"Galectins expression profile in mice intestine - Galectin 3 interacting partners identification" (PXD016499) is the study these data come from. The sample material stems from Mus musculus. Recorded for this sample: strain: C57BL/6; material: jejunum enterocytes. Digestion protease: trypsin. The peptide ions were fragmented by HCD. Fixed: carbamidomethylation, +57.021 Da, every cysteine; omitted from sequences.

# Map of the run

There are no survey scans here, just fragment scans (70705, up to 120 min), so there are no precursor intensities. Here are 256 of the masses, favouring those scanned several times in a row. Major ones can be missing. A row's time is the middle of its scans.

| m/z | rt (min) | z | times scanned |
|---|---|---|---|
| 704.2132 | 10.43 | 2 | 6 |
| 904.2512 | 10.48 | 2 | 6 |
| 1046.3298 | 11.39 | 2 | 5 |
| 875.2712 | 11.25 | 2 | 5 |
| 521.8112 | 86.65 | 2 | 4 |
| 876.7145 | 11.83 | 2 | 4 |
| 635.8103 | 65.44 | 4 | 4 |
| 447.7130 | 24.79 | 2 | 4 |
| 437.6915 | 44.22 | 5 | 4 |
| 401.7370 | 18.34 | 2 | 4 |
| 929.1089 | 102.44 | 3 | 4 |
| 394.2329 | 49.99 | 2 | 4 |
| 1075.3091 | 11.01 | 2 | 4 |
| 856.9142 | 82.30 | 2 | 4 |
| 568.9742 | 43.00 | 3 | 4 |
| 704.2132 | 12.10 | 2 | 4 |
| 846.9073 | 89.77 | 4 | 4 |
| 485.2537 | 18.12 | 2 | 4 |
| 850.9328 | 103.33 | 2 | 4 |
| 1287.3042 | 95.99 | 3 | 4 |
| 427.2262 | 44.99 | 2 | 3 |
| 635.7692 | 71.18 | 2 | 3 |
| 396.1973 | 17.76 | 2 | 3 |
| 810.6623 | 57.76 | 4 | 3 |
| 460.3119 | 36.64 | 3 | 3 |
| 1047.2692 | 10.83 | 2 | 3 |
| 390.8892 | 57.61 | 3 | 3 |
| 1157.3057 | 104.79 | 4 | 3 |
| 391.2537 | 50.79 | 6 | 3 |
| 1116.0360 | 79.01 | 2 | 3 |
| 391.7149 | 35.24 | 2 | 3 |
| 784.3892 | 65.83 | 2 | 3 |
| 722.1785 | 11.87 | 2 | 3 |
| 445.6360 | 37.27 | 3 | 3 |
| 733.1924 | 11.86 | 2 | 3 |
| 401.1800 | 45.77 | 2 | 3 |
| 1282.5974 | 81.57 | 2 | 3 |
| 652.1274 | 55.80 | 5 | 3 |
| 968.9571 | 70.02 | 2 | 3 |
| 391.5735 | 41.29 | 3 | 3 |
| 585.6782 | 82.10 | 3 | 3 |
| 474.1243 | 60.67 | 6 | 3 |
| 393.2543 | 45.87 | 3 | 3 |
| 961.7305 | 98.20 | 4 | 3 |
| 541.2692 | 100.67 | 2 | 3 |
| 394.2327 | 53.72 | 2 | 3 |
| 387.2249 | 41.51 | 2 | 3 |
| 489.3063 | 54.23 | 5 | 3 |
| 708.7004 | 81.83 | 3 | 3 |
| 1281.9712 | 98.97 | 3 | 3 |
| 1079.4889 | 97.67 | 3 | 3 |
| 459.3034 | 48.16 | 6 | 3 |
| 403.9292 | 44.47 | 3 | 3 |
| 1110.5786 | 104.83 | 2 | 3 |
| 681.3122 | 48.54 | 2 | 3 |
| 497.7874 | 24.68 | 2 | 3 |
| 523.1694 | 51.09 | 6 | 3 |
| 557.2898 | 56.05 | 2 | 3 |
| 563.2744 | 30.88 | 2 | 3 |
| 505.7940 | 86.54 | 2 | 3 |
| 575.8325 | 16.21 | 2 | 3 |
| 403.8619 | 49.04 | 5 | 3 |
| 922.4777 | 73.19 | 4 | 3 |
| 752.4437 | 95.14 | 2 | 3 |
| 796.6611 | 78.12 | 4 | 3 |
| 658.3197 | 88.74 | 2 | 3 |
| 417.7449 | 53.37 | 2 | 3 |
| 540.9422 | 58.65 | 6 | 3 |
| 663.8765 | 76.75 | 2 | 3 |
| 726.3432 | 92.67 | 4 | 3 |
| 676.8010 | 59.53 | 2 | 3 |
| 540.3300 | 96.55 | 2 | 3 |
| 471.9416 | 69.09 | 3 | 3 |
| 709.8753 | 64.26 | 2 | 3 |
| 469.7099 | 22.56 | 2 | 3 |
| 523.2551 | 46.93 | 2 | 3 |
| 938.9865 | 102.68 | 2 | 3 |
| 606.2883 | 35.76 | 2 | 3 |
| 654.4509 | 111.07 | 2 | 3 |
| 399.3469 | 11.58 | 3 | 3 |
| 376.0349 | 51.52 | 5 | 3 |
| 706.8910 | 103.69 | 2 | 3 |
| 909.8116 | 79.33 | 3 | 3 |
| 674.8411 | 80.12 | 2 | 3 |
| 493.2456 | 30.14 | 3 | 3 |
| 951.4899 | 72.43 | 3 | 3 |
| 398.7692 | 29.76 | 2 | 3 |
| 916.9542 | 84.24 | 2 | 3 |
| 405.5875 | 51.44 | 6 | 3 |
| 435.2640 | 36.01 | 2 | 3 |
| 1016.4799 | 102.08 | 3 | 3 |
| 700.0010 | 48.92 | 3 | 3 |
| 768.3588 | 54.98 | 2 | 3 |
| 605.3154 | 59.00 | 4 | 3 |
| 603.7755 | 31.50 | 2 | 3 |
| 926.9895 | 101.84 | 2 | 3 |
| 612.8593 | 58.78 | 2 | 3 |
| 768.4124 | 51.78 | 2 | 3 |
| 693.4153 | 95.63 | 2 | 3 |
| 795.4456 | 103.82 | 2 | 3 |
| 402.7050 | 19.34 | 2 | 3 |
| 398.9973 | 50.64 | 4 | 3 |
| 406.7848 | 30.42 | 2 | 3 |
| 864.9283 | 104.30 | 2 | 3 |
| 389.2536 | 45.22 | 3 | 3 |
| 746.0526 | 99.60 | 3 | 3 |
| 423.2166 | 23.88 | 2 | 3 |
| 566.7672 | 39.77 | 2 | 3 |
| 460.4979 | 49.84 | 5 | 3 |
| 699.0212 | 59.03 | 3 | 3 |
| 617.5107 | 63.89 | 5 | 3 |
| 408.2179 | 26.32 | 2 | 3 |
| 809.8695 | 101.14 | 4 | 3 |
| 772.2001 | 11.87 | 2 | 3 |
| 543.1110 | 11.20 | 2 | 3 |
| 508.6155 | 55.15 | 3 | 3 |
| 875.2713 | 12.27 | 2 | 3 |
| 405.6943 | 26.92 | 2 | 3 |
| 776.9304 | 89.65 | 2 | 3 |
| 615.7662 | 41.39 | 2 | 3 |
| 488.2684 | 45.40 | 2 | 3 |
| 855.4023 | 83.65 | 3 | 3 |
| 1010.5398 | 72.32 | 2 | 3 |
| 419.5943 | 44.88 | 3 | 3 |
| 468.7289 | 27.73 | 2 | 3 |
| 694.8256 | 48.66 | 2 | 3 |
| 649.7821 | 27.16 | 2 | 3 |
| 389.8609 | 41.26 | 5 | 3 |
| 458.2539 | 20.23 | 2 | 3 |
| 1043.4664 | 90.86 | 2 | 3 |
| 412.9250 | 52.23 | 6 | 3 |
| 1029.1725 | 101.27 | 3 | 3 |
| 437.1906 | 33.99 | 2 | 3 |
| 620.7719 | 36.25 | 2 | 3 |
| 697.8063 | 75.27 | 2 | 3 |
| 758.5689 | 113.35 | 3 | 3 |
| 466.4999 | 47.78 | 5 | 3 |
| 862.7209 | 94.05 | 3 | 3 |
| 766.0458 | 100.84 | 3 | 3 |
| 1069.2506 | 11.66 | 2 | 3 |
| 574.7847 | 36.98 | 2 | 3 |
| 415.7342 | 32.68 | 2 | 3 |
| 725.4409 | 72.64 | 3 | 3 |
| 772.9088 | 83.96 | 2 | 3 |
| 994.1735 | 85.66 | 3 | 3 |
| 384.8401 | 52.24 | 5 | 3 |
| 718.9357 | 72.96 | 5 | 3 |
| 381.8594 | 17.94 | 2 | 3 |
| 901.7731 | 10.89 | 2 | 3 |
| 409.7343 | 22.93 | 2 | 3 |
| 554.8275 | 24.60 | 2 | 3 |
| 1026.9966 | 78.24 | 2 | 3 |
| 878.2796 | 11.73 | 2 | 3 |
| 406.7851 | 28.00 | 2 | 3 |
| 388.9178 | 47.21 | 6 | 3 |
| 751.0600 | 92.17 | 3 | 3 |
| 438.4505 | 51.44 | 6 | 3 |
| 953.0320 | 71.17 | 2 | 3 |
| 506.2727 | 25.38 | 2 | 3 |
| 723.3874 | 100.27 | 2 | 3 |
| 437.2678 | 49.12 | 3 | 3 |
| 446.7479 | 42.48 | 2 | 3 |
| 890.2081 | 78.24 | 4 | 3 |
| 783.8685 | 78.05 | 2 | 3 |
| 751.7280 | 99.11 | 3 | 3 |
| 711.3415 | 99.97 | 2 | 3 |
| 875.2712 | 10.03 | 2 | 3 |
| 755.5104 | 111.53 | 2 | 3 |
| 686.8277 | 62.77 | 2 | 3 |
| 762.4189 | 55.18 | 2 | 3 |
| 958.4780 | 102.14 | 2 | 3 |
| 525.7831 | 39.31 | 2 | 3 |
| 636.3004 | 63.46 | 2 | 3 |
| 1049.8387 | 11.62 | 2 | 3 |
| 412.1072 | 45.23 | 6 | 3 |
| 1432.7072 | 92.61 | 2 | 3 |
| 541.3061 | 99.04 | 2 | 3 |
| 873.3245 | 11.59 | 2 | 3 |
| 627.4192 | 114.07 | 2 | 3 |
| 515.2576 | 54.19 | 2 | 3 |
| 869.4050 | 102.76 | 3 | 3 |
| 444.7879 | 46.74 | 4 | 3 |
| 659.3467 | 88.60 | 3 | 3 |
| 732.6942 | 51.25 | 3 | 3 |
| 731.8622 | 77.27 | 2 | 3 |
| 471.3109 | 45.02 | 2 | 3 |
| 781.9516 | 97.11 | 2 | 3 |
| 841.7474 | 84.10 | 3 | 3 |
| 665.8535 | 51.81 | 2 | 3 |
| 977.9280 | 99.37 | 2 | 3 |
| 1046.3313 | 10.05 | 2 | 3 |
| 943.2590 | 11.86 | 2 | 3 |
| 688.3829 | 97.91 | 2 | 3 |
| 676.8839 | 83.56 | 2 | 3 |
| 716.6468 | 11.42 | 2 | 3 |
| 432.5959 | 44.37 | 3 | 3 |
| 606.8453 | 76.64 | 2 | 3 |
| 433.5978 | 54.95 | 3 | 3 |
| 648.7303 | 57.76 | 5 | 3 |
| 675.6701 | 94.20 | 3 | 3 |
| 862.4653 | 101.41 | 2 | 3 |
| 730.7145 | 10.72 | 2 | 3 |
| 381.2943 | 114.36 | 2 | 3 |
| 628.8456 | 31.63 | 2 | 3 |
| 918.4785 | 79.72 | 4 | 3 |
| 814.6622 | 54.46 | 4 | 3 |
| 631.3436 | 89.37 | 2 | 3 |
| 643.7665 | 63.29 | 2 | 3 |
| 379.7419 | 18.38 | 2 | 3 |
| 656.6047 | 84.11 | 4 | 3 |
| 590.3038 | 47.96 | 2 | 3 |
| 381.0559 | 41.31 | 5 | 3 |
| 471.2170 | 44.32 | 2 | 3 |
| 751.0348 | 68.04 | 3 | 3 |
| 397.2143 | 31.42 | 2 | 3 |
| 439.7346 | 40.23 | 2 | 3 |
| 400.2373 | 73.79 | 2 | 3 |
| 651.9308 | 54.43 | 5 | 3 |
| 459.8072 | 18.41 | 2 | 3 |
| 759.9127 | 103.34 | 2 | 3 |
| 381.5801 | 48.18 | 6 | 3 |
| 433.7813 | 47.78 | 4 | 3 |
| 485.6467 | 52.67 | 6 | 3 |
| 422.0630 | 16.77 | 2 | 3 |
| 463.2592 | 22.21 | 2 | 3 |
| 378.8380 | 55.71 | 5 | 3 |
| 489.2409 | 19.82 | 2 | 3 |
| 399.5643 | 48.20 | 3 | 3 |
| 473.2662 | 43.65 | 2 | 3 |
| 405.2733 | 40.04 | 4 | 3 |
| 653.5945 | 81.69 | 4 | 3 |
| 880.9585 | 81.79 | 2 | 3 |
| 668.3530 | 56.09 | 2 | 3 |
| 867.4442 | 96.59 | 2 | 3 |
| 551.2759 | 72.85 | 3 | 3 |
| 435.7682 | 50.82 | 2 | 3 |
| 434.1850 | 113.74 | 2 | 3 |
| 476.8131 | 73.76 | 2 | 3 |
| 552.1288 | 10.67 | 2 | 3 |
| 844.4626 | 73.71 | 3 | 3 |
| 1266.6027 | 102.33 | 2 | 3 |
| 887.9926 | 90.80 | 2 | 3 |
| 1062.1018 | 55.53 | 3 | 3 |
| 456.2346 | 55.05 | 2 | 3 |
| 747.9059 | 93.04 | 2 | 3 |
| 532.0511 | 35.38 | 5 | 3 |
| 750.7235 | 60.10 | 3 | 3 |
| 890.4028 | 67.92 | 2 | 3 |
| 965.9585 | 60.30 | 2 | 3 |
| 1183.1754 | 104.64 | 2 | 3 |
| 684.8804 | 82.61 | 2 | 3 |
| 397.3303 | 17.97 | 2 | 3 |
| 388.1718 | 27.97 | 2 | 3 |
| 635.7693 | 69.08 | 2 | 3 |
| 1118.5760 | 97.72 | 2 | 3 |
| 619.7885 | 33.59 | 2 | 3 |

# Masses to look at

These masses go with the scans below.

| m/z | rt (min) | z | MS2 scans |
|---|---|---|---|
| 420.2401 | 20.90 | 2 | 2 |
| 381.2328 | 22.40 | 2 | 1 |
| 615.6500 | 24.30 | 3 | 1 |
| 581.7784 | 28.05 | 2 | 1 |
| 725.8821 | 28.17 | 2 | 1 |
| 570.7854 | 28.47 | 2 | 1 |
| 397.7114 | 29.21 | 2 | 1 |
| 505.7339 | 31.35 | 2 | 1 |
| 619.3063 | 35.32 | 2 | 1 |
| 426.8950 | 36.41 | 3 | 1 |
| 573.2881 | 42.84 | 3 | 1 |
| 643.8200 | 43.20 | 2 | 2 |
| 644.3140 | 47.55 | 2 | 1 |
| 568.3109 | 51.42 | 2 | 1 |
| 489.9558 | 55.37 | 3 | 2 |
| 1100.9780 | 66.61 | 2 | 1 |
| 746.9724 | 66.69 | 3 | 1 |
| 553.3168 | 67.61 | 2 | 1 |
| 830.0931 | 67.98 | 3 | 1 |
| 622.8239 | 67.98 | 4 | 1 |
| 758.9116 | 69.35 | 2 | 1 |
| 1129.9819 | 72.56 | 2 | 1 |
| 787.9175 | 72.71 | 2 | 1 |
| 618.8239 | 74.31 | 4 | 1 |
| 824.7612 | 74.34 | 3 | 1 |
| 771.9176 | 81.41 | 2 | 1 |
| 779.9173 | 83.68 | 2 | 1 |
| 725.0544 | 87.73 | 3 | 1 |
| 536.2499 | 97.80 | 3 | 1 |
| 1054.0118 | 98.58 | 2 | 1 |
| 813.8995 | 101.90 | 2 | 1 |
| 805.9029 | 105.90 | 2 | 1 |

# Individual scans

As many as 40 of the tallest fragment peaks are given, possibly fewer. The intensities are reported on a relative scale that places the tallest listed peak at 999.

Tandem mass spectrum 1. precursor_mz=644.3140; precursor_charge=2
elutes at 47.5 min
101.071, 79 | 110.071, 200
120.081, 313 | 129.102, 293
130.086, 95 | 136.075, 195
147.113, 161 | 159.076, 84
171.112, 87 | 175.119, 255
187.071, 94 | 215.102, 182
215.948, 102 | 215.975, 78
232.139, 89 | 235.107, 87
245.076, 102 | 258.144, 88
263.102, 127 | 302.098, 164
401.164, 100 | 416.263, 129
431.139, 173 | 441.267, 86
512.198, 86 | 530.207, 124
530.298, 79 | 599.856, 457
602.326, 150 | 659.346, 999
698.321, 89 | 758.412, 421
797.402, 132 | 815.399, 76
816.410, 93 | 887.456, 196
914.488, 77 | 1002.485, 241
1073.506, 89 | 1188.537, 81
Rank 1: VN[Deamidated]ADEVGGEALGR (very high, 99%)
Marked peaks:
* 159.076 = N[Deamidated]A-CO internal
* 171.112 = LG internal
* 175.119 = y1
* 187.071 = N[Deamidated]A internal
* 215.102 = b2
* 232.139 = y2
* 245.076 = DE internal
* 258.144 = a3
* 302.098 = N[Deamidated]AD internal
* 401.164 = b4
* 416.263 = y4
* 431.139 = N[Deamidated]ADE internal
* 512.198 = b5-H2O
* 530.207 = b5
* 602.326 = y6
* 659.346 = y7
* 758.412 = y8
* 887.456 = y9
* 1002.485 = y10
* 1073.506 = y11
* 1188.537 = y12

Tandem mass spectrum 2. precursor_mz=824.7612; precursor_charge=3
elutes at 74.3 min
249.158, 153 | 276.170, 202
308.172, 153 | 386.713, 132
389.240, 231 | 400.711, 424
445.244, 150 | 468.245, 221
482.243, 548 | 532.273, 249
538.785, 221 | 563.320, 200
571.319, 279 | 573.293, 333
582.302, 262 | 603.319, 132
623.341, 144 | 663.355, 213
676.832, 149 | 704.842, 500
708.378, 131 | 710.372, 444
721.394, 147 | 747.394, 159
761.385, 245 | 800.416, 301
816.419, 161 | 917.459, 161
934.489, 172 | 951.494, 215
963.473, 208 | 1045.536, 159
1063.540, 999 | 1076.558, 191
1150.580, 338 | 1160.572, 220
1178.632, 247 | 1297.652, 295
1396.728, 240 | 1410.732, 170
Rank 1: LGHNQLHYLSMGGLQISSFKLE (very high, 99%)
Marked peaks:
* 276.170 = FK internal
* 308.172 = b3
* 389.240 = y3
* 400.711 = b7++
* 482.243 = b8++
* 538.785 = b9++
* 573.293 = b10-H2O++
* 582.302 = b10++
* 623.341 = y5
* 663.355 = b6
* 704.842 = b13++
* 710.372 = y6
* 761.385 = b14++
* 800.416 = b7
* 934.489 = y8-NH3
* 963.473 = b8
* 1076.558 = b9
* 1178.632 = y11

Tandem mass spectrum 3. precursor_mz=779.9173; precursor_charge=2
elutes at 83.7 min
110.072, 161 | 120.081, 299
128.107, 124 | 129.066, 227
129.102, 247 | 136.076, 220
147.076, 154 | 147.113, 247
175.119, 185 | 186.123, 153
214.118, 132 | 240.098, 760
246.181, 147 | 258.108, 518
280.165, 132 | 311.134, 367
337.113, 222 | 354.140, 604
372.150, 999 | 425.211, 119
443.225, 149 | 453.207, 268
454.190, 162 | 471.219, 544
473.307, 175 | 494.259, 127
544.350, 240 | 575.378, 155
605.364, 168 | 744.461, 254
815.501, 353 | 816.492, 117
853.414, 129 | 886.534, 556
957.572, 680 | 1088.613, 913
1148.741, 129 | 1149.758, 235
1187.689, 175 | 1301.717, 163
Rank 1: [Acetyl]-SQNVMAAASIANIVK (moderate, 75%)
Marked peaks:
* 129.102 = y1-H2O
* 147.113 = y1
* 186.123 = NV-CO internal
* 214.118 = NV internal
* 240.098 = b2-H2O
* 246.181 = y2
* 258.108 = b2
* 354.140 = b3-H2O
* 372.150 = b3
* 443.225 = a4
* 453.207 = b4-H2O
* 454.190 = b4-NH3
* 471.219 = b4
* 473.307 = y4
* 544.350 = y5
* 744.461 = y7
* 815.501 = y8
* 886.534 = y9
* 957.572 = y10
* 1088.613 = y11
* 1187.689 = y12
* 1301.717 = y13

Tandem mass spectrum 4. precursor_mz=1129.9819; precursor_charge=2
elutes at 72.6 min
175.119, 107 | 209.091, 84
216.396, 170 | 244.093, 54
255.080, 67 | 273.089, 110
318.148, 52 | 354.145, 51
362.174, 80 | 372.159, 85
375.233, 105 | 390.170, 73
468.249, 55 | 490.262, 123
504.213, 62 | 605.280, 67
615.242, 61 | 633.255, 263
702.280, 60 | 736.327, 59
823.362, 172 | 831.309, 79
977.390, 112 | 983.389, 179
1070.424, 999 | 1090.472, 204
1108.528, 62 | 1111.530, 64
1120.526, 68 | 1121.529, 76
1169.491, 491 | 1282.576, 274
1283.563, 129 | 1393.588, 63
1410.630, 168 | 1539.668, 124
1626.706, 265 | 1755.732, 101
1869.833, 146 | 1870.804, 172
Rank 1: [Acetyl]-M[Oxidation]TVNESEQLVSCSMDDTVR (moderate, 75%)
Marked peaks:
* 175.119 = y1
* 244.093 = NE internal
* 273.089 = b2-H2O
* 362.174 = a3
* 372.159 = b3-H2O
* 375.233 = y3
* 390.170 = b3
* 490.262 = y4
* 504.213 = b4
* 605.280 = y5
* 615.242 = b5-H2O
* 633.255 = b5
* 702.280 = b6-H2O
* 736.327 = y6
* 823.362 = y7
* 831.309 = b7-H2O
* 977.390 = b8
* 983.389 = y8
* 1070.424 = y9
* 1090.472 = b9
* 1169.491 = y10
* 1282.576 = y11
* 1410.630 = y12
* 1539.668 = y13
* 1626.706 = y14
* 1755.732 = y15

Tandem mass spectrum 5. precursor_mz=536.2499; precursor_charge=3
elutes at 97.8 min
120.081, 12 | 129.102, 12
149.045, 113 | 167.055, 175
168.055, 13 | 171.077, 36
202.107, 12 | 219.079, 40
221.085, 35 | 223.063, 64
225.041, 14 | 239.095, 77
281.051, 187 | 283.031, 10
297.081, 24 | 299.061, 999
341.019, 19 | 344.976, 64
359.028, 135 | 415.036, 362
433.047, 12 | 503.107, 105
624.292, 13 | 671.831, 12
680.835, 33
Rank 1: DMLEASILDTYLGK with a calcium ion in place of two protons (+37.947 Da) (unlocalised) (low, 40%)
Marked peaks:
* 129.102 = y1-H2O
* 219.079 = a2
* 624.292 = y11++
* 671.831 = y12-H2O++
* 680.835 = y12++

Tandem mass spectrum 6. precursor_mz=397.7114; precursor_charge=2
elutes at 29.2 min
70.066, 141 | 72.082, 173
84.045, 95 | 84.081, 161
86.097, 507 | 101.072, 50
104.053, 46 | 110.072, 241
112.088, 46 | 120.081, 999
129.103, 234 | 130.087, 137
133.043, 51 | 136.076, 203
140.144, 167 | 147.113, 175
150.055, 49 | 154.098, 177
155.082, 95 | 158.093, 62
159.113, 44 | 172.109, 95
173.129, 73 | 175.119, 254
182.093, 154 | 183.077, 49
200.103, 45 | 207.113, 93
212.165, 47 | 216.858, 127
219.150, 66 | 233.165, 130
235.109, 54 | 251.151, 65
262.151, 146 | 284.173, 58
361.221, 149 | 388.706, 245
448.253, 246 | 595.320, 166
Rank 1: QAFSVSR (very high, 99%)
Marked peaks:
* 72.082 = Imm-V
* 84.045 = Imm-Q-NH3
* 101.072 = a1
* 112.088 = Imm-R-NH3
* 120.081 = Imm-F
* 158.093 = y1-NH3
* 172.109 = a2
* 175.119 = y1
* 182.093 = b2-H2O
* 183.077 = b2-NH3
* 200.103 = b2
* 207.113 = FS-CO internal
* 235.109 = FS internal
* 262.151 = y2
* 361.221 = y3
* 388.706 = precursor-H2O++
* 448.253 = y4
* 595.320 = y5

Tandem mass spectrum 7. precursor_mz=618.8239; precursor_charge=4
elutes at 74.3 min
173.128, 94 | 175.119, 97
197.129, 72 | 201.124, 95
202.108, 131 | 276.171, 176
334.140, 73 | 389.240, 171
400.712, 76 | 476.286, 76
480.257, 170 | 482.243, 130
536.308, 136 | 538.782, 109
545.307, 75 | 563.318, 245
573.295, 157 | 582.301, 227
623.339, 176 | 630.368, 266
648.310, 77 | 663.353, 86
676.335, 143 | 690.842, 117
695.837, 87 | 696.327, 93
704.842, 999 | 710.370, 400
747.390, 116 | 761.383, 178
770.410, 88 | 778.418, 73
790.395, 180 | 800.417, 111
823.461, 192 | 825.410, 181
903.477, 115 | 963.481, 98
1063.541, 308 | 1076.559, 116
The same neutral mass as scan 2, at another charge and at about the same time. Shared peaks include that scan's b9, b9++, b10++, b13++, b14++, y3, y5 and y6.
Rank 1: LGHNQLHYLSMGGLQISSFKLE (very high, 99%)
Marked peaks:
* 173.128 = LS-CO internal
* 201.124 = LS internal
* 276.171 = FK internal
* 389.240 = y3
* 400.712 = b7++
* 476.286 = SFKL internal
* 482.243 = b8++
* 536.308 = y4
* 538.782 = b9++
* 573.295 = b10-H2O++
* 582.301 = b10++
* 623.339 = y5
* 663.353 = b6
* 676.335 = b12++
* 695.837 = b13-H2O++
* 696.327 = b13-NH3++
* 704.842 = b13++
* 710.370 = y6
* 761.383 = b14++
* 800.417 = b7
* 823.461 = y7
* 825.410 = b15++
* 963.481 = b8
* 1076.559 = b9

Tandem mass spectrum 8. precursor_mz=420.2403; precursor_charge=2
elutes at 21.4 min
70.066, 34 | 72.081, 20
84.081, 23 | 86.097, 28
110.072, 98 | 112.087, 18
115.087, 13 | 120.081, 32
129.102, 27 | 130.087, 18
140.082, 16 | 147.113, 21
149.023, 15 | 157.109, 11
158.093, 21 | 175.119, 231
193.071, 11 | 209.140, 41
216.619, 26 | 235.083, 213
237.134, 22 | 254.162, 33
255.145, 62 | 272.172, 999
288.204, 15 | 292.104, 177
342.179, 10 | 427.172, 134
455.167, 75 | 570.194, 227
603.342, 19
Rank 1: HVVSEIR (very low, 25%)
Marked peaks:
* 72.081 = Imm-V
* 86.097 = Imm-L/I
* 110.072 = Imm-H
* 112.087 = Imm-R-NH3
* 157.109 = y1-H2O
* 158.093 = y1-NH3
* 175.119 = y1
* 209.140 = a2
* 237.134 = b2
* 288.204 = y2
* 603.342 = y5

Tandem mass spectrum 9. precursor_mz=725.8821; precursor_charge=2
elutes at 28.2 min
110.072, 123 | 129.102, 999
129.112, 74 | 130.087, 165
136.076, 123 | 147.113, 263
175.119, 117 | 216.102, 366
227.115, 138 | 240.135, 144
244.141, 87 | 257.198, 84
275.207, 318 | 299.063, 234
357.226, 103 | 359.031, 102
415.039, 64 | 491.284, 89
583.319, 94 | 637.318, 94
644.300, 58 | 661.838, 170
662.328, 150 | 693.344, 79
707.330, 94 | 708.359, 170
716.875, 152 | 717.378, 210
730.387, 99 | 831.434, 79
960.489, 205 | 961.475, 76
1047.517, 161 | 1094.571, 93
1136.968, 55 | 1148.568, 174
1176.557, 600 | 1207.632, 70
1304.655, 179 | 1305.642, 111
Rank 1: SRLPEFTESEKK (very high, 99%)
Marked peaks:
* 129.102 = y1-H2O
* 129.112 = Imm-R
* 130.087 = y1-NH3
* 147.113 = y1
* 227.115 = b2-NH3
* 244.141 = b2
* 257.198 = y2-H2O
* 275.207 = y2
* 357.226 = b3
* 491.284 = y4
* 583.319 = b5
* 716.875 = precursor-H2O++
* 717.378 = precursor-NH3++
* 730.387 = b6
* 831.434 = b7
* 960.489 = b8
* 1047.517 = b9
* 1148.568 = a10
* 1176.557 = b10
* 1207.632 = y10
* 1304.655 = b11

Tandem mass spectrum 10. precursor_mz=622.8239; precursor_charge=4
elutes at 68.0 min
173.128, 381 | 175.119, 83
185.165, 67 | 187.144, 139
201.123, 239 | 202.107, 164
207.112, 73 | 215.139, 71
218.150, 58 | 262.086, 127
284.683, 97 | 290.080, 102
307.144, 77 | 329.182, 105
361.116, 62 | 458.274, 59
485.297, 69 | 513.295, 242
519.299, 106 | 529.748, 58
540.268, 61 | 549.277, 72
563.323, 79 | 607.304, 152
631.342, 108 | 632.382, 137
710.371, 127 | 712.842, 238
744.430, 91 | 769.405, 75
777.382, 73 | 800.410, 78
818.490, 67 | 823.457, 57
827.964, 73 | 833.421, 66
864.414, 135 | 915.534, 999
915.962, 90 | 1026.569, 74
Relative to scan 7, the neutral mass is about 16.00 Da heavier. The peaks in common include that scan's b7, y6 and y7. Shifted by that mass, divided by the ion's charge: scan 7's b13++ to 712.842, b15++ to 833.421.
Rank 1: LGHNQLHYLSM[Oxidation]GGLQISSFKLE (low, 60%)
Marked peaks:
* 710.371 = y6
* 712.842 = b13++
* 800.410 = b7
* 823.457 = y7
* 833.421 = b15++

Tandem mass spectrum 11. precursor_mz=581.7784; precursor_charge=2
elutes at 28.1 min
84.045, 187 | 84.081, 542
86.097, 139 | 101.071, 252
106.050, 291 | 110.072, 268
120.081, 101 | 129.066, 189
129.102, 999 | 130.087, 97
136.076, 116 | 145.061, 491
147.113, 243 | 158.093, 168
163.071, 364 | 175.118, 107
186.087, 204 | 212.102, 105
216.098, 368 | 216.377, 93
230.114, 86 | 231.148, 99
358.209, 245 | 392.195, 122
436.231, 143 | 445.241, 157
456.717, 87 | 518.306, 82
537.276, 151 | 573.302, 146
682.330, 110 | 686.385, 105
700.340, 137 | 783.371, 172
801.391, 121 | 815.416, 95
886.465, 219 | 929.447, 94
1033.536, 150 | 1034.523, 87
Rank 1: NAIHTYTQAGS (very high, 99%)
Marked peaks:
* 84.045 = Imm-Q-NH3
* 86.097 = Imm-L/I
* 101.071 = Imm-Q
* 106.050 = y1
* 110.072 = Imm-H
* 129.066 = AG internal
* 136.076 = Imm-Y
* 145.061 = y2-H2O
* 158.093 = a2
* 163.071 = y2
* 186.087 = b2
* 212.102 = TQ-H2O internal
* 216.098 = y3-H2O
* 230.114 = TQ internal
* 392.195 = b7-H2O++
* 436.231 = b4
* 456.717 = b8-NH3++
* 537.276 = b5
* 682.330 = b6-H2O
* 700.340 = b6
* 783.371 = b7-H2O
* 801.391 = b7
* 929.447 = b8

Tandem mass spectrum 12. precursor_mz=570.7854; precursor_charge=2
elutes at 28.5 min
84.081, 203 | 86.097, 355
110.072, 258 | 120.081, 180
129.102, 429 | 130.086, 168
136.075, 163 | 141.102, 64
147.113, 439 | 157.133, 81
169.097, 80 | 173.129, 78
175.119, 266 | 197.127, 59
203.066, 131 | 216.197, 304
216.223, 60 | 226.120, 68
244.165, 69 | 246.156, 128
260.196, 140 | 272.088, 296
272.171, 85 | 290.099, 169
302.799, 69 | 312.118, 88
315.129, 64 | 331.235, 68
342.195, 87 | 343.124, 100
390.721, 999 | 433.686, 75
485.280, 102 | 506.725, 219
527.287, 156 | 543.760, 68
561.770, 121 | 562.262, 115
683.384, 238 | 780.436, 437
Rank 1: SDSAPPTPVNR (high, 90%)
Marked peaks:
* 141.102 = AP-CO internal
* 169.097 = AP internal
* 175.119 = y1
* 197.127 = PV internal
* 203.066 = b2
* 272.088 = b3-H2O
* 290.099 = b3
* 342.195 = y6++
* 343.124 = b4-H2O
* 390.721 = y7++
* 485.280 = y4
* 683.384 = y6
* 780.436 = y7

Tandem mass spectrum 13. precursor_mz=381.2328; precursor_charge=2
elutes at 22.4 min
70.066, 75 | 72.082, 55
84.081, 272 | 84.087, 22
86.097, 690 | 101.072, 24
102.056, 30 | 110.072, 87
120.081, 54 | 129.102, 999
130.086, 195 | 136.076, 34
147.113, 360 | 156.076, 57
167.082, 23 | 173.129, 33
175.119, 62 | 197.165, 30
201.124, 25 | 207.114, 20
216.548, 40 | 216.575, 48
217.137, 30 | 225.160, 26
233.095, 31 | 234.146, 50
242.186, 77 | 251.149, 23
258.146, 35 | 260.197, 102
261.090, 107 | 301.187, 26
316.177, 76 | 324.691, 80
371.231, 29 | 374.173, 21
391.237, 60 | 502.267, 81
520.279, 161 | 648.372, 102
Rank 1: TVGLMIK (high, 95%)
Marked peaks:
* 72.082 = Imm-V
* 84.081 = Imm-K-NH3
* 86.097 = Imm-L/I
* 129.102 = y1-H2O
* 130.086 = y1-NH3
* 147.113 = y1
* 173.129 = a2
* 201.124 = b2
* 242.186 = y2-H2O
* 258.146 = b3
* 260.197 = y2
* 371.231 = b4
* 391.237 = y3
* 502.267 = b5

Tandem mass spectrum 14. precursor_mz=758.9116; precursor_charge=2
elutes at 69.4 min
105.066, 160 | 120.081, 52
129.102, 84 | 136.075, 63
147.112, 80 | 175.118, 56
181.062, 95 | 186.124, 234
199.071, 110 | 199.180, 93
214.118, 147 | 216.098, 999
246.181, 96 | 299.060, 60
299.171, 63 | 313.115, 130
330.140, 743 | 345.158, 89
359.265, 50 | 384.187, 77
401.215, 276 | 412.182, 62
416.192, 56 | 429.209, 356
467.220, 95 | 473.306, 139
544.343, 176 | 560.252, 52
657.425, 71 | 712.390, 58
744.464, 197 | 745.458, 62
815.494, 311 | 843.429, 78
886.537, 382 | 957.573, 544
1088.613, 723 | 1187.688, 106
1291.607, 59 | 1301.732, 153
Rank 1: SQNVMAAASIANIVK (very high, 99%)
Marked peaks:
* 129.102 = y1-H2O
* 147.112 = y1
* 186.124 = NV-CO internal
* 199.071 = b2-NH3
* 214.118 = NV internal
* 216.098 = b2
* 246.181 = y2
* 299.171 = IAN internal
* 313.115 = b3-NH3
* 330.140 = b3
* 345.158 = NVM internal
* 359.265 = y3
* 401.215 = a4
* 412.182 = b4-NH3
* 416.192 = NVMA internal
* 429.209 = b4
* 473.306 = y4
* 544.343 = y5
* 560.252 = b5
* 657.425 = y6
* 744.464 = y7
* 815.494 = y8
* 886.537 = y9
* 957.573 = y10
* 1088.613 = y11
* 1187.688 = y12
* 1301.732 = y13

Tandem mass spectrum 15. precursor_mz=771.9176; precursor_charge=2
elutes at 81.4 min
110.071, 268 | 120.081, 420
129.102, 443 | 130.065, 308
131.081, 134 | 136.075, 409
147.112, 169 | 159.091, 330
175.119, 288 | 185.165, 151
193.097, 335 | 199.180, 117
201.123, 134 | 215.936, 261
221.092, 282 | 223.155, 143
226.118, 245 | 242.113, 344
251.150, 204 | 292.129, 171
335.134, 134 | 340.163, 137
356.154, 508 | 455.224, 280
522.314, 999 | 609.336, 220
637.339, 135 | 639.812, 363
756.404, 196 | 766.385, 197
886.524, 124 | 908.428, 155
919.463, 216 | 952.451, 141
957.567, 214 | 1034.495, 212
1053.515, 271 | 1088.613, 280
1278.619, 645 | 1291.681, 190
Rank 1: [Delta:H(2)C(2)]-SQNVMAAASIANIVK (low, 40%)
Marked peaks:
* 129.102 = y1-H2O
* 147.112 = y1
* 242.113 = b2
* 356.154 = b3
* 455.224 = b4
* 886.524 = y9
* 957.567 = y10
* 1053.515 = b11-NH3
* 1088.613 = y11

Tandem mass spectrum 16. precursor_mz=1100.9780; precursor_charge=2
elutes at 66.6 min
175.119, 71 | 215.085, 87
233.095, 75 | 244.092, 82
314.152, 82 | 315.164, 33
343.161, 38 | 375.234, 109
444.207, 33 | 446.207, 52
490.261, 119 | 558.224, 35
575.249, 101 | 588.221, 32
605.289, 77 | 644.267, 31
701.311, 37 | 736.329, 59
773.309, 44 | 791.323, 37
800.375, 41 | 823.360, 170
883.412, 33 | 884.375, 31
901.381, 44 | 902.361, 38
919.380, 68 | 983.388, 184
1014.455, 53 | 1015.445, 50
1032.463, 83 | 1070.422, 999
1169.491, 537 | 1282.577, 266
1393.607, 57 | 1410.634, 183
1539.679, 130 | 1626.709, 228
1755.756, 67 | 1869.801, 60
Rank 1: MTVNESEQLVSCSMDDTVR (very high, 99%)
Marked peaks:
* 175.119 = y1
* 215.085 = b2-H2O
* 233.095 = b2
* 244.092 = NE internal
* 314.152 = b3-H2O
* 315.164 = TVN internal
* 343.161 = VNE internal
* 375.234 = y3
* 444.207 = TVNE internal
* 446.207 = b4
* 490.261 = y4
* 558.224 = b5-NH3
* 575.249 = b5
* 605.289 = y5
* 644.267 = b6-H2O
* 736.329 = y6
* 773.309 = b7-H2O
* 791.323 = b7
* 823.360 = y7
* 902.361 = b8-NH3
* 919.380 = b8
* 983.388 = y8
* 1014.455 = b9-H2O
* 1015.445 = b9-NH3
* 1032.463 = b9
* 1070.422 = y9
* 1169.491 = y10
* 1282.577 = y11
* 1393.607 = y12-NH3
* 1410.634 = y12
* 1539.679 = y13
* 1626.709 = y14
* 1755.756 = y15
* 1869.801 = y16

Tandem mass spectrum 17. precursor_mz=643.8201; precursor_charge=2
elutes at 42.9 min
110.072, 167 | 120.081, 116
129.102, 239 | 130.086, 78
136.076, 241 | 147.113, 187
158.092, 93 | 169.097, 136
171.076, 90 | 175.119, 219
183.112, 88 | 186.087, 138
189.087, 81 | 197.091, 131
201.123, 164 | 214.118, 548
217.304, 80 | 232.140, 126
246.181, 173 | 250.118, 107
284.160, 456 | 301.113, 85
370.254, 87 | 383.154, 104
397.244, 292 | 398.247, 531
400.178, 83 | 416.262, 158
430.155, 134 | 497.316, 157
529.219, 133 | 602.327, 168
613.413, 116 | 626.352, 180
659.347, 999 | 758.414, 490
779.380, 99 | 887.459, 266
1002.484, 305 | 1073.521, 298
Compared with scan 1, this peptide measures about 0.99 Da lighter. Recurring here: that scan's y2, y4, y6, y7, y8, y9, y10 and y11. Shifted by that mass: that scan's b2 to 214.118, b4 to 400.178, b5 to 529.219.
Rank 1: VNADEVGGEALGR (very high, 99%)
Marked peaks:
* 158.092 = y1-NH3
* 175.119 = y1
* 186.087 = NA internal
* 197.091 = b2-NH3
* 214.118 = b2
* 232.140 = y2
* 301.113 = NAD internal
* 383.154 = b4-NH3
* 400.178 = b4
* 416.262 = y4
* 430.155 = NADE internal
* 529.219 = b5
* 602.327 = y6
* 659.347 = y7
* 758.414 = y8
* 887.459 = y9
* 1002.484 = y10
* 1073.521 = y11

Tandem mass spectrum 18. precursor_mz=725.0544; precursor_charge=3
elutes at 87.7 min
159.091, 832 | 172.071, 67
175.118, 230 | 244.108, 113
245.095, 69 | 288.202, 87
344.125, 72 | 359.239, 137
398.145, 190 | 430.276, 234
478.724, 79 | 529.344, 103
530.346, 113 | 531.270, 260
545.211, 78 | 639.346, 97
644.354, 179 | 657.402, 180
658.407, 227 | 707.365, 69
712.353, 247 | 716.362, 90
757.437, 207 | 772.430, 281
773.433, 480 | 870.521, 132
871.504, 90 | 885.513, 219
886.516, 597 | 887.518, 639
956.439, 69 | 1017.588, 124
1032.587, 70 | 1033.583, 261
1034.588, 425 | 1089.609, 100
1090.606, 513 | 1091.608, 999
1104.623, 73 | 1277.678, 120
Rank 1: RPACGGLPM[Oxidation]ISFLILPMQR (very high, 99%)
Marked peaks:
* 175.118 = y1
* 478.724 = b9++
* 531.270 = y4
* 644.354 = y5
* 712.353 = b7
* 757.437 = y6
* 870.521 = y7
* 956.439 = b9
* 1017.588 = y8
* 1104.623 = y9
Probably mixed in: GNWGFLDQVAALR [z=2] - b2 172.071, y2 288.202, y3 359.239, y4 430.276, y5 529.344, y6 657.402, y7 772.430, y8 885.513, y9 1032.587, y10 1089.609

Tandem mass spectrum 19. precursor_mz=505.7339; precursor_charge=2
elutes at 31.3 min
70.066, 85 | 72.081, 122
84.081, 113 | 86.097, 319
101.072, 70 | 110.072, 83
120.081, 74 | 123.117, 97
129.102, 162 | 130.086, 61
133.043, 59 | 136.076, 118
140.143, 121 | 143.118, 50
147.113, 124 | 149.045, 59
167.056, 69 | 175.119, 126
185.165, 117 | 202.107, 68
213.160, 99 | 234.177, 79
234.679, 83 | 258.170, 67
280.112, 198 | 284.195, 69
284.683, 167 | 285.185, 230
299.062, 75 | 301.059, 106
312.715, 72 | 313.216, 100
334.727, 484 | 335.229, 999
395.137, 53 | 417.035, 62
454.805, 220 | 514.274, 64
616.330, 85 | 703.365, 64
Rank 1: CFSPGSEVK (moderate, 70%)
Marked peaks:
* 70.066 = Imm-P
* 72.081 = Imm-V
* 84.081 = Imm-K-NH3
* 120.081 = Imm-F
* 129.102 = y1-H2O
* 130.086 = y1-NH3
* 133.043 = a1
* 147.113 = y1
* 280.112 = a2
* 395.137 = b3
* 616.330 = y6
* 703.365 = y7

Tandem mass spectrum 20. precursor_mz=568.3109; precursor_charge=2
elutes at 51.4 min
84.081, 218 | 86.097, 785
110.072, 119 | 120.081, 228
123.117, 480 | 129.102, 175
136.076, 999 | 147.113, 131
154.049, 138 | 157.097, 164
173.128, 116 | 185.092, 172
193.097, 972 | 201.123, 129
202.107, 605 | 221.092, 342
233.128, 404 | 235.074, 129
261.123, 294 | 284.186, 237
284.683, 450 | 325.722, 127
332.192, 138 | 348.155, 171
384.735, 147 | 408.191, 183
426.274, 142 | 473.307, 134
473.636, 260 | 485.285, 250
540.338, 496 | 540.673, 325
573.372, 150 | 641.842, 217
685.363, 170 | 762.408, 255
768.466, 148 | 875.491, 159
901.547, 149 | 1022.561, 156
Rank 1: SM[Oxidation]SQLAILTR (low, 60%)
Marked peaks:
* 86.097 = Imm-L/I
* 235.074 = b2
* 573.372 = y5
* 901.547 = y8

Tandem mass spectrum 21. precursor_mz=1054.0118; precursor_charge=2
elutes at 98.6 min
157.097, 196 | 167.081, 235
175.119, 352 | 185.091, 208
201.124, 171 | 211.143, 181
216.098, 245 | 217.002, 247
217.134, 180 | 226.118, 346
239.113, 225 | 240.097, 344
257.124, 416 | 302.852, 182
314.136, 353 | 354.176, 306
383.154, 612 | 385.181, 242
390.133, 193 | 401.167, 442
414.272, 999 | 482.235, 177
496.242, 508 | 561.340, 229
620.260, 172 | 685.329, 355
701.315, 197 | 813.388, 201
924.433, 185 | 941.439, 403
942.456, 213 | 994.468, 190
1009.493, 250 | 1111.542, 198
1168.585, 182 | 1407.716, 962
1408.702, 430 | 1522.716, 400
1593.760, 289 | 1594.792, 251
Rank 1: [Acetyl]-AAESLADPTEYENLFPGLK (low, 40%)
Marked peaks:
* 157.097 = a2
* 167.081 = b2-H2O
* 185.091 = b2
* 201.124 = SL internal
* 314.136 = b3
* 383.154 = b4-H2O
* 401.167 = b4
* 414.272 = y4
* 496.242 = b5-H2O
* 561.340 = y5
* 620.260 = PTEYE internal
* 1407.716 = y12
* 1522.716 = y13
* 1593.760 = y14

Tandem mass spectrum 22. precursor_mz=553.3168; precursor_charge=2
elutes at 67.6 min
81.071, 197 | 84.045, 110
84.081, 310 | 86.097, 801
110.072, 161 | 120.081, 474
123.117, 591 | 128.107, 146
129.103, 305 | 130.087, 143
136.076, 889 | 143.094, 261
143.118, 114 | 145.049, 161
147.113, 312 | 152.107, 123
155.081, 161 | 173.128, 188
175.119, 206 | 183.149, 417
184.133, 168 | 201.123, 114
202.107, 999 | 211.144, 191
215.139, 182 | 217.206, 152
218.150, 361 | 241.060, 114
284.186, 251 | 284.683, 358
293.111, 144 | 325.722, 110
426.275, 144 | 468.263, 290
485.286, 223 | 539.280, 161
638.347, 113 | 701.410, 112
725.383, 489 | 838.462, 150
Rank 1: LGPLSVFSASK (very high, 99%)
Marked peaks:
* 84.081 = Imm-K-NH3
* 86.097 = Imm-L/I
* 120.081 = Imm-F
* 129.103 = y1-H2O
* 130.087 = y1-NH3
* 143.118 = a2
* 147.113 = y1
* 468.263 = y9++
* 539.280 = y5
* 638.347 = y6
* 725.383 = y7
* 838.462 = y8

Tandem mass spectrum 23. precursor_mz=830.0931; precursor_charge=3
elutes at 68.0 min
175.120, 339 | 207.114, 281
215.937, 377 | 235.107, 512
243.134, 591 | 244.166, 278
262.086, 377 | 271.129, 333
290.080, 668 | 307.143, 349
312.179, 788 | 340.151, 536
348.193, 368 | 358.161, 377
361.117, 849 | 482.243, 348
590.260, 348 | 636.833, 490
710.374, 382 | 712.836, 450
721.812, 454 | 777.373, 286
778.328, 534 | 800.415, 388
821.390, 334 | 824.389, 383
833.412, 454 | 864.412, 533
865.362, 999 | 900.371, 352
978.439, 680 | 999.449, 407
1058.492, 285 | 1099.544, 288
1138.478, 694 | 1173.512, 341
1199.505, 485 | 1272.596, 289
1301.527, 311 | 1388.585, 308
Compared with scan 7, the neutral mass is about 15.99 Da heavier. Shared peaks include that scan's b7, b8++ and y6. Moved by the same mass, divided by the ion's charge: that scan's b13++ to 712.836, b15++ to 833.412.
Rank 1: LGHNQLHYLSM[Oxidation]GGLQISSFKLE (high, 90%)
Marked peaks:
* 243.134 = y2-H2O
* 482.243 = b8++
* 710.374 = y6
* 712.836 = b13++
* 800.415 = b7
* 833.412 = b15++
Probably mixed in: CEAFGWHTIIVDGHSVEELCK [z=3] - b2 290.080, y2 307.143, b3 361.117, y7 864.412, y9 1058.492, y10 1173.512, y11 1272.596

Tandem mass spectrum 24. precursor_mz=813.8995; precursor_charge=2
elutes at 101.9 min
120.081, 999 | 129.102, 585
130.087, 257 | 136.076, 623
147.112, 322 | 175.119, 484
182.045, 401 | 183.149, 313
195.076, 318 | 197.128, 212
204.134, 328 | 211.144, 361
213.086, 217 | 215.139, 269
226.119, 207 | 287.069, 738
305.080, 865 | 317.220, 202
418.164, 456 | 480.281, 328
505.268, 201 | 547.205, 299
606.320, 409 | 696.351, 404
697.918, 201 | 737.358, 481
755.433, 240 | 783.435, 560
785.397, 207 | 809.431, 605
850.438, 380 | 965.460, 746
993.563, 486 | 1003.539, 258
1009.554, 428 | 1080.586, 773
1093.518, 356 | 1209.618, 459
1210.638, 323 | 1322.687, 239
Rank 1: [Acetyl]-DM[Oxidation]LEASILDTYLGK (high, 85%)
Marked peaks:
* 129.102 = y1-H2O
* 130.087 = y1-NH3
* 136.076 = Imm-Y
* 147.112 = y1
* 204.134 = y2
* 287.069 = b2-H2O
* 305.080 = b2
* 317.220 = y3
* 418.164 = b3
* 480.281 = y4
* 547.205 = b4
* 696.351 = y6
* 809.431 = y7
* 1009.554 = y9
* 1080.586 = y10
* 1209.618 = y11

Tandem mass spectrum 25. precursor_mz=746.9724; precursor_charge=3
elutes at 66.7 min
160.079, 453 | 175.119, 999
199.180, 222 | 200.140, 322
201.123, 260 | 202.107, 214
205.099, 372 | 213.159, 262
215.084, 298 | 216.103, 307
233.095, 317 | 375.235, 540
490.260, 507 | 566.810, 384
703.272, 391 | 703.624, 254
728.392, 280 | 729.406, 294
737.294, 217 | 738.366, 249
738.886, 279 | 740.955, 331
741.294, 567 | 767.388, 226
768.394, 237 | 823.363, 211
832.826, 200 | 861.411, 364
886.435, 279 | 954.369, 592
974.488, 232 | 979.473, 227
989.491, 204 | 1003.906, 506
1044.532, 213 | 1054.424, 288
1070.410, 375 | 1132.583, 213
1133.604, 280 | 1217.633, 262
Against scan 16, the neutral mass is about 37.95 Da heavier. Recurring here: that scan's b2, y1, y3, y4 and y7. Shifted by that mass: that scan's b9 to 1070.410.
Rank 1: MTVNESEQLVSCSMDDTVR plus a calcium ion in place of two protons (+37.947 Da), site not determined (high, 90%)
Marked peaks:
* 175.119 = y1
* 201.123 = TV internal
* 205.099 = a2
* 213.159 = LV internal
* 215.084 = b2-H2O
* 233.095 = b2
* 375.235 = y3
* 490.260 = y4
* 740.955 = precursor-H2O+++
* 741.294 = precursor-NH3+++
* 823.363 = y7
* 832.826 = y14++
* 954.369 = y16++
* 1003.906 = y17++
* 1054.424 = y18++
* 1070.410 = b9

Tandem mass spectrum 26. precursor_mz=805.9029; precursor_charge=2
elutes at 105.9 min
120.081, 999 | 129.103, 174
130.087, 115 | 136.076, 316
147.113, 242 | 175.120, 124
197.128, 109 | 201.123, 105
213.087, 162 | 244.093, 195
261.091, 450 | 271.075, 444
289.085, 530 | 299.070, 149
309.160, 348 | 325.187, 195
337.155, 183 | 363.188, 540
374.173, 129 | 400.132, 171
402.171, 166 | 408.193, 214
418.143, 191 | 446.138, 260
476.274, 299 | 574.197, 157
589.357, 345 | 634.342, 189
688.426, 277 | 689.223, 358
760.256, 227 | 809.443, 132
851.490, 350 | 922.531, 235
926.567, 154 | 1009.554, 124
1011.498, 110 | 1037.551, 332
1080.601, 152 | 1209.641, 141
Compared with scan 24, this peptide measures about 15.99 Da lighter. Shared peaks include that scan's y1, y7, y9, y10 and y11. Shifted by that mass: that scan's b2 to 289.085, b3 to 402.171.
Rank 1: [Acetyl]-DMLEASILDTYLGK (low, 60%)
Marked peaks:
* 129.103 = y1-H2O
* 130.087 = y1-NH3
* 136.076 = Imm-Y
* 147.113 = y1
* 261.091 = a2
* 271.075 = b2-H2O
* 289.085 = b2
* 374.173 = a3
* 402.171 = b3
* 809.443 = y7
* 922.531 = y8
* 1009.554 = y9
* 1080.601 = y10
* 1209.641 = y11

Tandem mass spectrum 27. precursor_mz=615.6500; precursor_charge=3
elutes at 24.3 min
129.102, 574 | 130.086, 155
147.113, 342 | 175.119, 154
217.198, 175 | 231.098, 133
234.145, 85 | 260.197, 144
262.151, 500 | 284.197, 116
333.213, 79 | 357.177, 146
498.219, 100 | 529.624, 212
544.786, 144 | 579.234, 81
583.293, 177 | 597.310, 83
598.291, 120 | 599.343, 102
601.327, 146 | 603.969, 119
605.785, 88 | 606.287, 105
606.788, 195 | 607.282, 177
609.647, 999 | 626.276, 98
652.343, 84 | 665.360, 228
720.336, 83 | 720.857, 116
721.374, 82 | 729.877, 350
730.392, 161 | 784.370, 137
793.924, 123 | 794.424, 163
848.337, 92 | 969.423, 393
Rank 1: EEKEQLSAERQEQIK (very high, 99%)
Marked peaks:
* 129.102 = y1-H2O
* 130.086 = y1-NH3
* 147.113 = y1
* 231.098 = a2
* 260.197 = y2
* 498.219 = b4-H2O
* 544.786 = y9++
* 601.327 = y10++
* 609.647 = precursor-H2O+++
* 626.276 = b5-H2O
* 665.360 = y11++
* 720.336 = b12-H2O++
* 721.374 = y12-NH3++
* 729.877 = y12++
* 784.370 = b13-H2O++
* 793.924 = y13++
* 794.424 = y13++ M+1

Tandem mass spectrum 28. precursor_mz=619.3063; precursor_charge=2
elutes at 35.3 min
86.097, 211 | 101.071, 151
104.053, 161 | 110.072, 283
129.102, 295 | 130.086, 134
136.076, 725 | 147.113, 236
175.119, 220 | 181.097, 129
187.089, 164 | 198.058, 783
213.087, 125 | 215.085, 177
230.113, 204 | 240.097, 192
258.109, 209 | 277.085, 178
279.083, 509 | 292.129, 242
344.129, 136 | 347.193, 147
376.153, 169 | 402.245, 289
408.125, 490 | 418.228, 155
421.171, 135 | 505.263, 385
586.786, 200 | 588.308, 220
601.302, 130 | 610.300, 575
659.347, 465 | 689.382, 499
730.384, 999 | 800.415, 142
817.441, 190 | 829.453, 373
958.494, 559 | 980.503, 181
Rank 1: QEYQALSAAEK (very high, 99%)
Marked peaks:
* 86.097 = Imm-L/I
* 101.071 = a1
* 129.102 = y1-H2O
* 130.086 = y1-NH3
* 136.076 = Imm-Y
* 147.113 = y1
* 230.113 = a2
* 240.097 = b2-H2O
* 258.109 = b2
* 347.193 = y3
* 418.228 = y4
* 421.171 = b3
* 505.263 = y5
* 610.300 = precursor-H2O++
* 689.382 = y7
* 800.415 = y8-NH3
* 817.441 = y8
* 980.503 = y9
Probably mixed in: M[Oxidation]MEVAAADVQR [z=2] - y1 175.119, b2 279.083, y3 402.245, b3 408.125, y5 588.308, y6 659.347, y7 730.384, y8 829.453, y9 958.494

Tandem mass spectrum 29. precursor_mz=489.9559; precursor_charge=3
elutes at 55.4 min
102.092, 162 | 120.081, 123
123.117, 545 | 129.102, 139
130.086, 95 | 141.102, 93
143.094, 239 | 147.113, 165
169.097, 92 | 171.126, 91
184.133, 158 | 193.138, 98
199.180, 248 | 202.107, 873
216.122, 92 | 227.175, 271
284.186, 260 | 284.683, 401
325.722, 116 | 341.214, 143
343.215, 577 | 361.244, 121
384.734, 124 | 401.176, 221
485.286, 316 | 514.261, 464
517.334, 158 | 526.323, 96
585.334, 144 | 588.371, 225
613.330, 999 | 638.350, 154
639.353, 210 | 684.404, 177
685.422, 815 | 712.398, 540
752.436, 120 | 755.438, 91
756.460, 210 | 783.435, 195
Rank 1: REDLVVAPAGVTLK (very high, 99%)
Marked peaks:
* 129.102 = y1-H2O
* 130.086 = y1-NH3
* 141.102 = AP-CO internal
* 147.113 = y1
* 169.097 = AP internal
* 343.215 = y7++
* 361.244 = y3
* 401.176 = b3
* 514.261 = b4
* 517.334 = y5
* 585.334 = a5
* 588.371 = y6
* 613.330 = b5
* 684.404 = a6
* 685.422 = y7
* 712.398 = b6
* 755.438 = a7
* 756.460 = y8
* 783.435 = b7

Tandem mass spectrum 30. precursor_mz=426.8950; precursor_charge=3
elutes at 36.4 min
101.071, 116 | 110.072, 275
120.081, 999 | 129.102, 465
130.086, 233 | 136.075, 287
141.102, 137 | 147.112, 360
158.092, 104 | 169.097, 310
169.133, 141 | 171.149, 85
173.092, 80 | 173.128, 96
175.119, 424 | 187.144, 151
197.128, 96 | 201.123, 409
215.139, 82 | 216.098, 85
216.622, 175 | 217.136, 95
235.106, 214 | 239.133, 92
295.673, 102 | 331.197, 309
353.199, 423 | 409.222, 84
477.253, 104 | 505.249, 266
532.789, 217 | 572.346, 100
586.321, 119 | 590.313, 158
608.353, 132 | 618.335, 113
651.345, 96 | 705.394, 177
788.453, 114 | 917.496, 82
Rank 1: VDFEDEIKKR (very high, 99%)
Marked peaks:
* 120.081 = Imm-F
* 158.092 = y1-NH3
* 175.119 = y1
* 532.789 = y8++
* 590.313 = y9++
* 788.453 = y6
* 917.496 = y7

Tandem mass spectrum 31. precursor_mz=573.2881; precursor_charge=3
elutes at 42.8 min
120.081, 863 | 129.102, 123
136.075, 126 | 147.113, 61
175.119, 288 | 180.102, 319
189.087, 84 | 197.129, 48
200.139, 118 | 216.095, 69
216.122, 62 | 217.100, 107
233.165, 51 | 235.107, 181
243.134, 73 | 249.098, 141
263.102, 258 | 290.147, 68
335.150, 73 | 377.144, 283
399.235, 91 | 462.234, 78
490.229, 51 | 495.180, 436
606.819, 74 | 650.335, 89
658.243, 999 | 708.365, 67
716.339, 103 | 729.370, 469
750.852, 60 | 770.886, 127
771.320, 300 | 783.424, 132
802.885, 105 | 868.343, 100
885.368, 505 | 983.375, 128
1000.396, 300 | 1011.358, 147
Rank 1: IM[Oxidation]GTSPLQIDRAEDR (high, 90%)
Marked peaks:
* 175.119 = y1
* 197.129 = b2-CH4SO
* 290.147 = y2
* 490.229 = y4
* 606.819 = y10++
* 650.335 = b12++
* 729.370 = y13++
* 770.886 = y14-CH4SO++
* 802.885 = y14++
Probably mixed in: FDNLYCCR [z=2] - b2 263.102, y2 335.150, b3 377.144, y3 495.180, y4 658.243, y6 885.368, y7 1000.396

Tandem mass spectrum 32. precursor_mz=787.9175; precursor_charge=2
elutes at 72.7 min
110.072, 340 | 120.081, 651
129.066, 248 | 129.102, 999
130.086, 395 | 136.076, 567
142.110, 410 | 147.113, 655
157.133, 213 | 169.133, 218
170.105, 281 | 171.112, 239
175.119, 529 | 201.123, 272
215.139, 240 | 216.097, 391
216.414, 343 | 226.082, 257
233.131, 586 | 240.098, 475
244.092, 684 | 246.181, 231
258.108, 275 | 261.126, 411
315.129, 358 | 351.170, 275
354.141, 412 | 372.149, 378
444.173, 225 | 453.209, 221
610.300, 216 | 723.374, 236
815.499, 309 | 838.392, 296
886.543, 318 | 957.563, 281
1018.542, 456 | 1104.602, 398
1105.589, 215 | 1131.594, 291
Against scan 14, this peptide measures about 58.01 Da heavier. The peaks in common include scan 14's y1, y2, y8, y9 and y10.
Rank 1: [Acetyl]-SQNVM[Oxidation]AAASIANIVK (high, 85%)
Marked peaks:
* 129.102 = y1-H2O
* 130.086 = y1-NH3
* 147.113 = y1
* 240.098 = b2-H2O
* 246.181 = y2
* 258.108 = b2
* 354.141 = b3-H2O
* 372.149 = b3
* 453.209 = b4-H2O
* 815.499 = y8
* 886.543 = y9
* 957.563 = y10
* 1104.602 = y11

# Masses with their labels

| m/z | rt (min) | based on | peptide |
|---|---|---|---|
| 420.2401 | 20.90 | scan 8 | HVVSEIR (only a guess) |
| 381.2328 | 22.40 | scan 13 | TVGLMIK |
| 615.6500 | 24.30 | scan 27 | EEKEQLSAERQEQIK |
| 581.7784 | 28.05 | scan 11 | NAIHTYTQAGS |
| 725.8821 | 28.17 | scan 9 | SRLPEFTESEKK |
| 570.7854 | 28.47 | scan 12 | SDSAPPTPVNR |
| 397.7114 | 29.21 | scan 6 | QAFSVSR |
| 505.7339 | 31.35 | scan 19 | CFSPGSEVK (uncertain) |
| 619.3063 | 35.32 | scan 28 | QEYQALSAAEK |
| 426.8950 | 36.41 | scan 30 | VDFEDEIKKR |
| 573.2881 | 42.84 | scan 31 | IM[Oxidation]GTSPLQIDRAEDR |
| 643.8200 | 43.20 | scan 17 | VNADEVGGEALGR |
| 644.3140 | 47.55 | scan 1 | VN[Deamidated]ADEVGGEALGR |
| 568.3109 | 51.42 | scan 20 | SM[Oxidation]SQLAILTR (uncertain) |
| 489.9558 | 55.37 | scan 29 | REDLVVAPAGVTLK |
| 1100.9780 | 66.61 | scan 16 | MTVNESEQLVSCSMDDTVR |
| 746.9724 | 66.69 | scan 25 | MTVNESEQLVSCSMDDTVR with a calcium ion in place of two protons (+37.947 Da) (unlocalised) |
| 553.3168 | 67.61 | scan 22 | LGPLSVFSASK |
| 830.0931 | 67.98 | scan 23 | LGHNQLHYLSM[Oxidation]GGLQISSFKLE |
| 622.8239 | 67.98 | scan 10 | LGHNQLHYLSM[Oxidation]GGLQISSFKLE (uncertain) |
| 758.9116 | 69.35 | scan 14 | SQNVMAAASIANIVK |
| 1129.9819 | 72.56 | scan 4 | [Acetyl]-M[Oxidation]TVNESEQLVSCSMDDTVR (uncertain) |
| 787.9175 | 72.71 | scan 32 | [Acetyl]-SQNVM[Oxidation]AAASIANIVK |
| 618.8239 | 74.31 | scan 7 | LGHNQLHYLSMGGLQISSFKLE |
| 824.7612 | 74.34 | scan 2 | LGHNQLHYLSMGGLQISSFKLE |
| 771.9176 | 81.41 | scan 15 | [Delta:H(2)C(2)]-SQNVMAAASIANIVK (only a guess) |
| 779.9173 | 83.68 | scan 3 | [Acetyl]-SQNVMAAASIANIVK (uncertain) |
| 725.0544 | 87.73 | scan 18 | RPACGGLPM[Oxidation]ISFLILPMQR |
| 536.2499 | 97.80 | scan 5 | DMLEASILDTYLGK with a calcium ion in place of two protons (+37.947 Da) (unlocalised) (only a guess) |
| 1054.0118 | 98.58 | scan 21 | [Acetyl]-AAESLADPTEYENLFPGLK (only a guess) |
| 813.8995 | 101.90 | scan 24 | [Acetyl]-DM[Oxidation]LEASILDTYLGK |
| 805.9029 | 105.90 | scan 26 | [Acetyl]-DMLEASILDTYLGK (uncertain) |